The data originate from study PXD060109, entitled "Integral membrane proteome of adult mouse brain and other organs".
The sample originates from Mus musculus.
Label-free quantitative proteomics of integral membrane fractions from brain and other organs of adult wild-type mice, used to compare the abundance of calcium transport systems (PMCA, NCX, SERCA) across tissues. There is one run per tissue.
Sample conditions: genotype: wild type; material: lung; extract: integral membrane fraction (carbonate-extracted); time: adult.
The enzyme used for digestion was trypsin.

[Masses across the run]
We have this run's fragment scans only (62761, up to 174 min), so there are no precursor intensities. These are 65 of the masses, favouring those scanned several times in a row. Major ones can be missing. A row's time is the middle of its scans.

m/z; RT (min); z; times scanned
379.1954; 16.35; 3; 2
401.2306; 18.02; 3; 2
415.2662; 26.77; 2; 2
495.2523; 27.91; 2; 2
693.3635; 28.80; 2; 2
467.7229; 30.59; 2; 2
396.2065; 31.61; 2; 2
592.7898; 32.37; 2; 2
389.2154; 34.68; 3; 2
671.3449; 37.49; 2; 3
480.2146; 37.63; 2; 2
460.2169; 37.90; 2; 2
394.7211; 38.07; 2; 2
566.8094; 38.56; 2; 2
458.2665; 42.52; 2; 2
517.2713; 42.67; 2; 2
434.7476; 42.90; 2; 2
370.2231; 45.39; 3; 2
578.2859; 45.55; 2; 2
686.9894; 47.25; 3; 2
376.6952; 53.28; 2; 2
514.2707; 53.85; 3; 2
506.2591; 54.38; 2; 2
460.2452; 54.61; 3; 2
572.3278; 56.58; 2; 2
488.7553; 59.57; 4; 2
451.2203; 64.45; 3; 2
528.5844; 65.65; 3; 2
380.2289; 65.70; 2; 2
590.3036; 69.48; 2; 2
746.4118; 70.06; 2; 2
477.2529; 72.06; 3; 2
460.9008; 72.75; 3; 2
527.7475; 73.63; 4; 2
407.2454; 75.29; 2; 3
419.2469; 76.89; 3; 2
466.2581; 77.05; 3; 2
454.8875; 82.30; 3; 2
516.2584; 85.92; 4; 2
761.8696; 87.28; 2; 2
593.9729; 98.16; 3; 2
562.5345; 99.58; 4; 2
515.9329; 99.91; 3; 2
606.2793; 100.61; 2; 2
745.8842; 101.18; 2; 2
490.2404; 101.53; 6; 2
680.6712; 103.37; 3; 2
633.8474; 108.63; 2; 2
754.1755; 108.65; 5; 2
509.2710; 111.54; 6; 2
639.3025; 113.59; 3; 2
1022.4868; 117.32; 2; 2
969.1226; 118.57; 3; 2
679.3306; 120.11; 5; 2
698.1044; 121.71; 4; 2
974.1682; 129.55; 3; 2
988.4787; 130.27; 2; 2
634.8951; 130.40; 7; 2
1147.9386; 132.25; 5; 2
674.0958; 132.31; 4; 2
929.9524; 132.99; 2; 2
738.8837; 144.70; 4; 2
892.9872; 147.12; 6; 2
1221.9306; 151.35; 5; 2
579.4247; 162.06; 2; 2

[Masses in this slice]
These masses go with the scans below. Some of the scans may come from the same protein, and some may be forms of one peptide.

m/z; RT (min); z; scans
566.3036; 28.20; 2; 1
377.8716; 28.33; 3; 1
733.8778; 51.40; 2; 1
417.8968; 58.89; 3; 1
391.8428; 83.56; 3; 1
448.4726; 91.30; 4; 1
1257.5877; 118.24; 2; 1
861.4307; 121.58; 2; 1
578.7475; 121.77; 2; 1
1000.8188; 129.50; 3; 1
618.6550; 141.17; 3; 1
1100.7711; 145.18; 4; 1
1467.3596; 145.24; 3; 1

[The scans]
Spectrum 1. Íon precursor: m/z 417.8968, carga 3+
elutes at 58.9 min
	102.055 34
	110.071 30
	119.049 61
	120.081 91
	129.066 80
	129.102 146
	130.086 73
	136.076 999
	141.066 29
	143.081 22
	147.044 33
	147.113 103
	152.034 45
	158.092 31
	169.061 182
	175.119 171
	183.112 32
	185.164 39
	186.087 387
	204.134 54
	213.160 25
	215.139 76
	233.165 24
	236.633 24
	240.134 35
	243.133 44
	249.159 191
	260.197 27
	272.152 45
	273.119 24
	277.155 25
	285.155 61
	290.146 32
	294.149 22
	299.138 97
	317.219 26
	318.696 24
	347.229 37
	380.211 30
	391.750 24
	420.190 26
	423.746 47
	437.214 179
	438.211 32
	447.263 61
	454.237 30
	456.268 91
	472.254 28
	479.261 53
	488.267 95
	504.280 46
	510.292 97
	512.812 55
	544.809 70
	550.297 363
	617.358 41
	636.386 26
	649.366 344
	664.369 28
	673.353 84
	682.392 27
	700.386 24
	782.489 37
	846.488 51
Possible sequences: {"YLESVRPLM[Oxidation]K": "99%"}
Ion assignments:
  147.113 y1
  294.149 y2
  504.280 y4
  846.488 y7
  423.746 y7 2+
  488.267 y8 2+
  544.809 y9 2+
  277.155 b2
  129.102 y1-H2O
  130.086 y1-NH3
  782.489 y7-CH4SO
  391.750 y7-CH4SO 2+
  456.268 y8-CH4SO 2+
  479.261 y8-H2O 2+
  512.812 y9-CH4SO 2+
  249.159 a2
  472.254 internal-ESVR
  102.055 E immonium
  136.076 Y immonium

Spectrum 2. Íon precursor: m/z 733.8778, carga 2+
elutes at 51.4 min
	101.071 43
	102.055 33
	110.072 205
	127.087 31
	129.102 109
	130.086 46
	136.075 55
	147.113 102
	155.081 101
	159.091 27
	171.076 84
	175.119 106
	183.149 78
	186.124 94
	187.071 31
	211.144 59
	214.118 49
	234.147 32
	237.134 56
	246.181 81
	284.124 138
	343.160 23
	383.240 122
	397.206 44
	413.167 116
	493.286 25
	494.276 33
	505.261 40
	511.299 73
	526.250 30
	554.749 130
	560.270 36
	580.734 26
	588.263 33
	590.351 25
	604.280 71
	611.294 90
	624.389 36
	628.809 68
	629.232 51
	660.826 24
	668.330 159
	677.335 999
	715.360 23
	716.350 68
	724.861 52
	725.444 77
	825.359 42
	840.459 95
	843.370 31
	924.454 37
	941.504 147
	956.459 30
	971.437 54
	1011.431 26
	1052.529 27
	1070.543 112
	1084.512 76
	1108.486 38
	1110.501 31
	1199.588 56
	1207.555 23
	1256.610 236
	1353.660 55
Possible sequences: {"IPGEETDTIQHVK": "99%"}
Ion assignments:
  147.113 y1
  246.181 y2
  383.240 y3
  511.299 y4
  624.389 y5
  840.459 y7
  941.504 y8
  1070.543 y9
  1199.588 y10
  1256.610 y11
  628.809 y11 2+
  1353.660 y12
  677.335 y12 2+
  211.144 b2
  397.206 b4
  526.250 b5
  843.370 b8
  956.459 b9
  1084.512 b10
  611.294 b11 2+
  660.826 b12 2+
  129.102 y1-H2O
  130.086 y1-NH3
  493.286 y4-H2O
  494.276 y4-NH3
  1052.529 y9-H2O
  668.330 y12-H2O 2+
  825.359 b8-H2O
  183.149 a2
  127.087 internal-PG-CO
  155.081 internal-PG
  187.071 internal-GE
  237.134 internal-HV
  284.124 internal-PGE
  413.167 internal-PGEE
  101.071 Q immonium
  102.055 E immonium
  110.072 H immonium

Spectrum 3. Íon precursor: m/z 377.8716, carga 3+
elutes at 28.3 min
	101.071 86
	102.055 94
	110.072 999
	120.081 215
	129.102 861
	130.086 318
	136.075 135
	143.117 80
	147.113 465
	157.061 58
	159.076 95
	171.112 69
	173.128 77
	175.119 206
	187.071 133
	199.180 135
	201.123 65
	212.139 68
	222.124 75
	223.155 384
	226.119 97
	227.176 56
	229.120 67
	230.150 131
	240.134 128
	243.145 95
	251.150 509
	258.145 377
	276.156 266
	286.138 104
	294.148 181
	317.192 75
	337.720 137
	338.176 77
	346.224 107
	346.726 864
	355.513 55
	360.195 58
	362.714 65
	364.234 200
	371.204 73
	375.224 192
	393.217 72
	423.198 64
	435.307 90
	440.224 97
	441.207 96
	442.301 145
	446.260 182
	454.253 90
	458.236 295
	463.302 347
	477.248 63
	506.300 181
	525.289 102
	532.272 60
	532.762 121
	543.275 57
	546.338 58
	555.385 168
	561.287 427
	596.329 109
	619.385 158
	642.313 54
Possible sequences: {"NKQSLDAVEK": "99%"}
Ion assignments:
  147.113 y1
  276.156 y2
  375.224 y3
  446.260 y4
  561.287 y5
  243.145 b2
  371.204 b3
  458.236 b4
  129.102 y1-H2O
  130.086 y1-NH3
  258.145 y2-H2O
  543.275 y5-H2O
  226.119 b2-NH3
  440.224 b4-H2O
  441.207 b4-NH3
  286.138 internal-DAV
  101.071 Q immonium
  102.055 E immonium

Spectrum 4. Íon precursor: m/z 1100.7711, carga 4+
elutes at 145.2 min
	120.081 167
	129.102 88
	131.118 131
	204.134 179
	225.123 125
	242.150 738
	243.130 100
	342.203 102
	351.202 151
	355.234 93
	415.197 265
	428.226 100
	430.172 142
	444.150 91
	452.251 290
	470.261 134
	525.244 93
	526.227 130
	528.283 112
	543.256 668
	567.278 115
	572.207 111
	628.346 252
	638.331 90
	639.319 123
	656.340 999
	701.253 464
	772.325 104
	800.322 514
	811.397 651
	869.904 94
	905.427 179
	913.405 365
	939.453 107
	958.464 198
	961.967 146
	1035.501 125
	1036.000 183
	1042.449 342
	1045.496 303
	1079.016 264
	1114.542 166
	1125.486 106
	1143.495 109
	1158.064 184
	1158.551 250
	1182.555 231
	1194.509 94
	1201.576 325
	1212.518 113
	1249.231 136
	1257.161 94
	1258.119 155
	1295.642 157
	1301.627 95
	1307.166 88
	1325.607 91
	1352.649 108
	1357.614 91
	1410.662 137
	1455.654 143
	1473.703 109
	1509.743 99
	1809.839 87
Possible sequences: {"LQWDIPGEC[Carbamidomethyl]QEVIETSLSSASFLANDVDLHSFPFDTFGK": "99%"}
Ion assignments:
  204.134 y2
  351.202 y3
  452.251 y4
  567.278 y5
  811.397 y7
  958.464 y8
  1045.496 y9
  1182.555 y10
  1295.642 y11
  1410.662 y12
  1509.743 y13
  869.904 y15 2+
  1809.839 y16
  905.427 y16 2+
  961.967 y17 2+
  1035.501 y18 2+
  1079.016 y19 2+
  1114.542 y20 2+
  1158.064 y21 2+
  1201.576 y22 2+
  1258.119 y23 2+
  1301.627 y24 2+
  242.150 b2
  428.226 b3
  543.256 b4
  656.340 b5
  939.453 b8
  1455.654 b12
  129.102 y1-H2O
  225.123 b2-NH3
  525.244 b4-H2O
  526.227 b4-NH3
  638.331 b5-H2O
  639.319 b5-NH3
  628.346 a5
  342.203 internal-EVI
  415.197 internal-WDI
  430.172 internal-QWD
  470.261 internal-QEVI
  701.253 internal-PGEC[Carbamidomethyl]QE
  120.081 F immonium
  1036.000 y18 2+ M+1

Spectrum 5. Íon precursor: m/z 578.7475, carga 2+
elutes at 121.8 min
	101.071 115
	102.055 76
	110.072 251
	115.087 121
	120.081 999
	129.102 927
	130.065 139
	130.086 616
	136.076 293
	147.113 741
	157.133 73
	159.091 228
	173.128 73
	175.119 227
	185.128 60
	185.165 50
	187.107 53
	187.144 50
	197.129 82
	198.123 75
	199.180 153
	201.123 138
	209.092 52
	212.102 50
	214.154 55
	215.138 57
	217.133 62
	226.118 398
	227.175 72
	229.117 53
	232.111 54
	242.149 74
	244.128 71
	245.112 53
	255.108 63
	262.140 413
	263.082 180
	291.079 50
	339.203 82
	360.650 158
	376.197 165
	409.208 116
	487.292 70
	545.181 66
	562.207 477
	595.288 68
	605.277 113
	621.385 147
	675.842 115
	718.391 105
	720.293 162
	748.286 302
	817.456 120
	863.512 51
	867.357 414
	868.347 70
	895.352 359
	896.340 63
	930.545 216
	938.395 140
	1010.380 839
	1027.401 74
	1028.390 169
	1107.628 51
Possible sequences: {"C[Pyro-carbamidomethyl]FDRWFDK": "75%", "something else": "25%"}
Ion assignments:
  147.113 y1
  262.140 y2
  409.208 y3
  595.288 y4
  376.197 y5 2+
  291.079 b2
  562.207 b4
  748.286 b5
  895.352 b6
  1010.380 b7
  129.102 y1-H2O
  130.086 y1-NH3
  244.128 y2-H2O
  245.112 y2-NH3
  545.181 b4-NH3
  263.082 a2
  720.293 a5
  867.357 a6
  120.081 F immonium
  159.091 W immonium

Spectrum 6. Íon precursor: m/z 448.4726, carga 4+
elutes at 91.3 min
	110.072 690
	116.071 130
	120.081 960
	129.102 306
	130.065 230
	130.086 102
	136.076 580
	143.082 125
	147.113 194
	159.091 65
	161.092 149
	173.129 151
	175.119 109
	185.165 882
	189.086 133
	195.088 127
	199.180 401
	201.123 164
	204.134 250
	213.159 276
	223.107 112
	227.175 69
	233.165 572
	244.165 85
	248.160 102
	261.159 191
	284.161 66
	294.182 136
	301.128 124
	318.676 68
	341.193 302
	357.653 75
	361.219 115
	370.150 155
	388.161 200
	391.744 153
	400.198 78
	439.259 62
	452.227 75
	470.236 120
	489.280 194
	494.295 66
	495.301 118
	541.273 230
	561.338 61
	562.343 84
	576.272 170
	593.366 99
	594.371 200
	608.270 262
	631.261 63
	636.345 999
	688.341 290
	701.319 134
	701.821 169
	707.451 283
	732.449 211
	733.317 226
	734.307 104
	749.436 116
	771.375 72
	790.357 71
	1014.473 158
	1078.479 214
Possible sequences: {"VLLSYHGWM[Oxidation]FAEHGK": "99%"}
Ion assignments:
  147.113 y1
  204.134 y2
  341.193 y3
  470.236 y4
  541.273 y5
  688.341 y6
  1078.479 y9
  608.270 y10 2+
  733.317 y12 2+
  213.159 b2
  129.102 y1-H2O
  130.086 y1-NH3
  452.227 y4-H2O
  771.375 y7-CH4SO
  1014.473 y9-CH4SO
  576.272 y10-CH4SO 2+
  701.319 y12-CH4SO 2+
  185.165 a2
  173.129 internal-LS-CO
  195.088 internal-HG
  199.180 internal-LL-CO
  201.123 internal-LS
  227.175 internal-LL
  301.128 internal-YH
  370.150 internal-SYH-H2O
  388.161 internal-SYH
  110.072 H immonium
  120.081 F immonium
  136.076 Y immonium
  159.091 W immonium
  701.821 y12-CH4SO 2+ M+1

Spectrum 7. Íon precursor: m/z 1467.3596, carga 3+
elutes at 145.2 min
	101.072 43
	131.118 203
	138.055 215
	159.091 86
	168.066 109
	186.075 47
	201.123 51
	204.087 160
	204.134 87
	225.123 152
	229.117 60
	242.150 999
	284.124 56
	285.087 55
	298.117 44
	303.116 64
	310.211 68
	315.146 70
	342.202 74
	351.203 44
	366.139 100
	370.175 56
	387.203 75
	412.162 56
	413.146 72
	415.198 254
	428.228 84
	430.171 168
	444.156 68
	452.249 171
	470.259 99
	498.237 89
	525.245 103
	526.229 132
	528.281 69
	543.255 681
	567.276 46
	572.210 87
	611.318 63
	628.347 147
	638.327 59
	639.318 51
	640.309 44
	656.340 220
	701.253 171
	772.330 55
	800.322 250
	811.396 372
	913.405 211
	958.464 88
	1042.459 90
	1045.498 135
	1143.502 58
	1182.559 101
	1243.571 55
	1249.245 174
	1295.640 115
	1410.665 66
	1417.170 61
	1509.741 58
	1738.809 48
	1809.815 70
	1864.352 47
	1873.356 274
Same neutral mass as scan 4, in a different charge state and at about the same time. Recurring here: scan 4's y5, y7, y8, y9, y10, y11, y12 and y13.
Possible sequences: {"LQWDIPGEC[Carbamidomethyl]QEVIETSLSSASFLANDVDLHSFPFDTFGK": "90%"}
Ion assignments:
  204.134 y2
  351.203 y3
  452.249 y4
  567.276 y5
  811.396 y7
  958.464 y8
  1045.498 y9
  1182.559 y10
  1295.640 y11
  1410.665 y12
  1509.741 y13
  1738.809 y15
  242.150 b2
  428.228 b3
  543.255 b4
  656.340 b5
  1864.352 y34-NH3 2+
  225.123 b2-NH3
  525.245 b4-H2O
  526.229 b4-NH3
  638.327 b5-H2O
  639.318 b5-NH3
  628.347 a5
  201.123 internal-SL
  229.117 internal-DI
  284.124 internal-PGE
  315.146 internal-QW
  342.202 internal-EVI
  415.198 internal-WDI
  430.171 internal-QWD
  444.156 internal-PGEC[Carbamidomethyl]
  470.259 internal-QEVI
  572.210 internal-PGEC[Carbamidomethyl]Q
  701.253 internal-PGEC[Carbamidomethyl]QE
  101.072 Q immonium
  159.091 W immonium

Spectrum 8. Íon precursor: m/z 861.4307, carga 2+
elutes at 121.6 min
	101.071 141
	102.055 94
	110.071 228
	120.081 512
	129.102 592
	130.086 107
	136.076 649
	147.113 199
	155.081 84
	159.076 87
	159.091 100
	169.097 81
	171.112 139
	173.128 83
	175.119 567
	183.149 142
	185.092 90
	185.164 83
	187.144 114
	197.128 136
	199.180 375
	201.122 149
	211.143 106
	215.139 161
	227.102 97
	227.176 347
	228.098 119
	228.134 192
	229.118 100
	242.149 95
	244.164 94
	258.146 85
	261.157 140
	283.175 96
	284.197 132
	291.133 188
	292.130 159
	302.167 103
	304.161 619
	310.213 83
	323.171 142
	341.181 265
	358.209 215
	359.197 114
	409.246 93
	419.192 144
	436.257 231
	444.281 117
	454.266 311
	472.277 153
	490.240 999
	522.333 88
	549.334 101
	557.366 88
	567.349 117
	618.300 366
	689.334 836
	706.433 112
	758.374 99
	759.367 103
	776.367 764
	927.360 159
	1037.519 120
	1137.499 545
Possible sequences: {"LLGSTIPLC[Trioxidation]SAQWER": "90%"}
Ion assignments:
  175.119 y1
  304.161 y2
  490.240 y3
  618.300 y4
  689.334 y5
  776.367 y6
  927.360 y7
  1137.499 y9
  227.176 b2
  284.197 b3
  472.277 b5
  454.266 b5-H2O
  567.349 b6-H2O
  199.180 a2
  444.281 a5
  159.076 internal-SA
  171.112 internal-LG
  183.149 internal-IP-CO
  187.144 internal-TI-CO
  197.128 internal-TI-H2O
  211.143 internal-IP
  215.139 internal-TI
  258.146 internal-LGS
  101.071 Q immonium
  102.055 E immonium
  159.091 W immonium

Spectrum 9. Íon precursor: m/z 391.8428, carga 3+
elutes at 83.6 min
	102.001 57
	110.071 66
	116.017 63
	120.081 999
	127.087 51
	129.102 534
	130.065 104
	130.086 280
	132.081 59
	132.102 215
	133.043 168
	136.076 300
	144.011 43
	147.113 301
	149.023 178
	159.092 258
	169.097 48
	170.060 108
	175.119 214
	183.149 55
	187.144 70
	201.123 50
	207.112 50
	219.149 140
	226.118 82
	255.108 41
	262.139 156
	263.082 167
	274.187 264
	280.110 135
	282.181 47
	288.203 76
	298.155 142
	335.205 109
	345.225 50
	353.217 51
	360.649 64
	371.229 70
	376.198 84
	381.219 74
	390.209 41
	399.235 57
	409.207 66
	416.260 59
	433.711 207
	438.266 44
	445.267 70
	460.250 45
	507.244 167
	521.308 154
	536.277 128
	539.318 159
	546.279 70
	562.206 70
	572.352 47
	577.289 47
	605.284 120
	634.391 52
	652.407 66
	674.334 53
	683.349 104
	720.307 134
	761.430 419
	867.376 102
Possible sequences: {"C[Carbamidomethyl]FDRWFDK": "99%"}
Ion assignments:
  147.113 y1
  262.139 y2
  409.207 y3
  376.198 y5 2+
  433.711 y6 2+
  507.244 y7 2+
  129.102 y1-H2O
  130.086 y1-NH3
  562.206 b4-NH3
  133.043 a1
  280.110 a2
  605.284 internal-FDRW
  120.081 F immonium
  159.092 W immonium

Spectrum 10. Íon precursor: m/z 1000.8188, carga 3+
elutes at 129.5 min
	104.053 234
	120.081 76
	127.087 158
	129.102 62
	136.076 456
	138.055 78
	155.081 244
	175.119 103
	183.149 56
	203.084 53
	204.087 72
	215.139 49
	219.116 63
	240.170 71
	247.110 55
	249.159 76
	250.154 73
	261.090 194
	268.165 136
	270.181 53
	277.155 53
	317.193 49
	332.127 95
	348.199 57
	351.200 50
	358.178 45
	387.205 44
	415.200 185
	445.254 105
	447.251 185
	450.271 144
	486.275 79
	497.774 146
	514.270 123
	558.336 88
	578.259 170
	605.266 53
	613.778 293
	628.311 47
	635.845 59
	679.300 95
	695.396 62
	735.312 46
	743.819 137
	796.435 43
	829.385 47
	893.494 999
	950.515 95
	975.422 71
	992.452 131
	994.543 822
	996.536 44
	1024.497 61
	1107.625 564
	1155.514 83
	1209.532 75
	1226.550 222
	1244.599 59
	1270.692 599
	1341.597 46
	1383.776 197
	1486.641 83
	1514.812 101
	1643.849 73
Possible sequences: {"GPIM[Oxidation]VNSNYYAMEMLYITPTHIQAAR": "95%"}
Ion assignments:
  175.119 y1
  317.193 y3
  445.254 y4
  558.336 y5
  695.396 y6
  348.199 y6 2+
  796.435 y7
  893.494 y8
  447.251 y8 2+
  994.543 y9
  497.774 y9 2+
  1107.625 y10
  1270.692 y11
  635.845 y11 2+
  1383.776 y12
  1514.812 y13
  1643.849 y14
  155.081 b2
  268.165 b3
  415.200 b4
  514.270 b5
  628.311 b6
  829.385 b8
  992.452 b9
  1155.514 b10
  1226.550 b11
  1486.641 b13
  250.154 b3-H2O
  351.200 b4-CH4SO
  450.271 b5-CH4SO
  975.422 b9-NH3
  1209.532 b11-NH3
  127.087 a2
  240.170 a3
  387.205 a4
  486.275 a5
  203.084 internal-AM
  215.139 internal-IT
  219.116 internal-M[Oxidation]V-CO
  247.110 internal-M[Oxidation]V
  249.159 internal-LY-CO
  261.090 internal-ME
  277.155 internal-LY
  332.127 internal-AME
  358.178 internal-PIM[Oxidation]
  104.053 M immonium
  136.076 Y immonium

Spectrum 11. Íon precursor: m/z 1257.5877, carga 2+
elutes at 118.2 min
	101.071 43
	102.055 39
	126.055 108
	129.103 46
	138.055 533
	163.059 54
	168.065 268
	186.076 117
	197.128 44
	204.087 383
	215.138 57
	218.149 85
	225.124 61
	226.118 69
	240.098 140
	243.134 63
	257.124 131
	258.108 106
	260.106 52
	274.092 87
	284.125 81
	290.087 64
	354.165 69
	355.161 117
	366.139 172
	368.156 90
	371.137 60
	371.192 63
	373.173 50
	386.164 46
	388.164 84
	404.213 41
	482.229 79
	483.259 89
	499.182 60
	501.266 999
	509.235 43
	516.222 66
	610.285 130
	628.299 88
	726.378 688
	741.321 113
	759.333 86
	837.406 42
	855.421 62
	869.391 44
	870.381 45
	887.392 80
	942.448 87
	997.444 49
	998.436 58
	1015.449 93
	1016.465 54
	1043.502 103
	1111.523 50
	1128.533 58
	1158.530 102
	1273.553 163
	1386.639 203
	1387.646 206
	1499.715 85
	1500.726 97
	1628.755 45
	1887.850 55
Possible sequences: {"ELEQQMQQILDDTSEPQPGEAK": "99%"}
Ion assignments:
  218.149 y2
  404.213 y4
  501.266 y5
  726.378 y7
  855.421 y8
  942.448 y9
  1043.502 y10
  1158.530 y11
  1273.553 y12
  1386.639 y13
  1499.715 y14
  243.134 b2
  628.299 b5
  759.333 b6
  887.392 b7
  1015.449 b8
  1128.533 b9
  129.103 y1-H2O
  483.259 y5-H2O
  837.406 y8-H2O
  225.124 b2-H2O
  354.165 b3-H2O
  482.229 b4-H2O
  610.285 b5-H2O
  741.321 b6-H2O
  997.444 b8-H2O
  102.055 a1
  215.138 a2
  226.118 internal-PQ
  240.098 internal-EQ-H2O
  257.124 internal-QQ
  258.108 internal-EQ
  260.106 internal-QM
  284.125 internal-PGE
  355.161 internal-EPQ
  368.156 internal-EQQ-H2O
  371.192 internal-LEQ
  386.164 internal-EQQ
  388.164 internal-QQM
  509.235 internal-PQPGE
  516.222 internal-QQMQ
  101.071 Q immonium
  1387.646 y13 M+1
  1500.726 y14 M+1

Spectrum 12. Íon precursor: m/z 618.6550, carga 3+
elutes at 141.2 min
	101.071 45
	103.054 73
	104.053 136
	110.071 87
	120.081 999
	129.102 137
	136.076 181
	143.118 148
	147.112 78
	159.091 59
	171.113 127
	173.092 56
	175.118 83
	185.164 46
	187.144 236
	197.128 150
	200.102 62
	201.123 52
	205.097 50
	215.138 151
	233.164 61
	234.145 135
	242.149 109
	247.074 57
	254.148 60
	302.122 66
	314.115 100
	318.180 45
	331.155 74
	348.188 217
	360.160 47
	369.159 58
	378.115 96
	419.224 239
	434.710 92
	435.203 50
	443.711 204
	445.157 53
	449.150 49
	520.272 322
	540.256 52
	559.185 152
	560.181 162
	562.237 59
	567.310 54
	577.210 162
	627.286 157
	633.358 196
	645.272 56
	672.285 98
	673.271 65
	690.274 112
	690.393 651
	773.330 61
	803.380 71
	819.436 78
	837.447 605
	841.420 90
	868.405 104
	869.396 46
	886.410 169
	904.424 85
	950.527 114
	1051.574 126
Possible sequences: {"QAMMDIITLFGLTANSK": "99%"}
Ion assignments:
  147.112 y1
  234.145 y2
  348.188 y3
  419.224 y4
  520.272 y5
  633.358 y6
  837.447 y8
  950.527 y9
  1051.574 y10
  200.102 b2
  577.210 b5
  803.380 b7
  904.424 b8
  129.102 y1-H2O
  819.436 y8-H2O
  314.115 b3-NH3
  445.157 b4-NH3
  560.181 b5-NH3
  672.285 b6-H2O
  673.271 b6-NH3
  886.410 b8-H2O
  101.071 a1
  143.118 internal-GL-CO
  171.113 internal-GL
  173.092 internal-TA
  187.144 internal-IT-CO
  197.128 internal-IT-H2O
  205.097 internal-FG
  215.138 internal-IT
  247.074 internal-MD
  318.180 internal-LFG
  360.160 internal-MDI
  378.115 internal-MMD
  449.150 internal-AMMD
  104.053 M immonium
  120.081 F immonium

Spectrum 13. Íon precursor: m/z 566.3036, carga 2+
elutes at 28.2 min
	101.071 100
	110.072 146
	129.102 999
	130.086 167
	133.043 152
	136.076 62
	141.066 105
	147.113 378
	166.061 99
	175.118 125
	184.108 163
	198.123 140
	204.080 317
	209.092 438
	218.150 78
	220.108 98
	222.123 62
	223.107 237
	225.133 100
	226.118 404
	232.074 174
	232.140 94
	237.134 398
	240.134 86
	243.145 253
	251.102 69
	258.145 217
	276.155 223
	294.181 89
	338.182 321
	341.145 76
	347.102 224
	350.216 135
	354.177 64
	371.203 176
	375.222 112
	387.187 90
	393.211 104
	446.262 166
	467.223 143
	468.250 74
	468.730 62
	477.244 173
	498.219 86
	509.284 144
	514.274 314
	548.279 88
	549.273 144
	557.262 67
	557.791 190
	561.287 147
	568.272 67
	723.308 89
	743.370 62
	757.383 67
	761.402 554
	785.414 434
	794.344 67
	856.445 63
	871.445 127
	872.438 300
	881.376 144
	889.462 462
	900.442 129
The same neutral mass as scan 3, at another charge and at about the same time. Shared peaks include scan 3's b2, b3, y1, y2, y3, y4 and y5.
Possible sequences: {"NKQSLDAVEK": "99%"}
Ion assignments:
  147.113 y1
  276.155 y2
  375.222 y3
  446.262 y4
  561.287 y5
  761.402 y7
  889.462 y8
  509.284 y9 2+
  243.145 b2
  371.203 b3
  757.383 b7
  856.445 b8
  129.102 y1-H2O
  130.086 y1-NH3
  258.145 y2-H2O
  871.445 y8-H2O
  872.438 y8-NH3
  225.133 b2-H2O
  226.118 b2-NH3
  354.177 b3-NH3
  557.791 p-NH3 2+
  387.187 internal-SLDA
  101.071 Q immonium

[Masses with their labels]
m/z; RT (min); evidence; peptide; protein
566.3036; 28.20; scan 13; NKQSLDAVEK; Cpt1a
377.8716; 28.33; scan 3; NKQSLDAVEK; Cpt1a
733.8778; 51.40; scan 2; IPGEETDTIQHVK; Cpt1a
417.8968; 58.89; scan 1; YLESVRPLM[Oxidation]K; Cpt1a
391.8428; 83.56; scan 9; C[Carbamidomethyl]FDRWFDK; Cpt1a
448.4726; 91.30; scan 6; VLLSYHGWM[Oxidation]FAEHGK; Cpt1a
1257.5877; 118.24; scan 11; ELEQQMQQILDDTSEPQPGEAK; Cpt1a
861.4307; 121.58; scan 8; LLGSTIPLC[Trioxidation]SAQWER; Cpt1a
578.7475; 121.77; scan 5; C[Pyro-carbamidomethyl]FDRWFDK (uncertain); Cpt1a, if the peptide is right
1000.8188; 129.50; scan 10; GPIM[Oxidation]VNSNYYAMEMLYITPTHIQAAR; Cpt1a
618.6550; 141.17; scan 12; QAMMDIITLFGLTANSK; Cpt1a
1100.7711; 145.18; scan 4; LQWDIPGEC[Carbamidomethyl]QEVIETSLSSASFLANDVDLHSFPFDTFGK; Cpt1a
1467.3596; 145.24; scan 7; LQWDIPGEC[Carbamidomethyl]QEVIETSLSSASFLANDVDLHSFPFDTFGK; Cpt1a

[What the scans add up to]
- Scans 1, 2, 3, 4, 6, 7, 8, 9, 10, 11, 12 and 13: 10 peptides of Carnitine O-palmitoyltransferase 1, liver isoform (Cpt1a, P97742). These scans cover residues 128-142, 186-195, 246-271, 296-310, 317-329, 358-379, 404-413, 448-455, 518-556 and 756-772 of its 773 residues. Scan 5 may belong here too.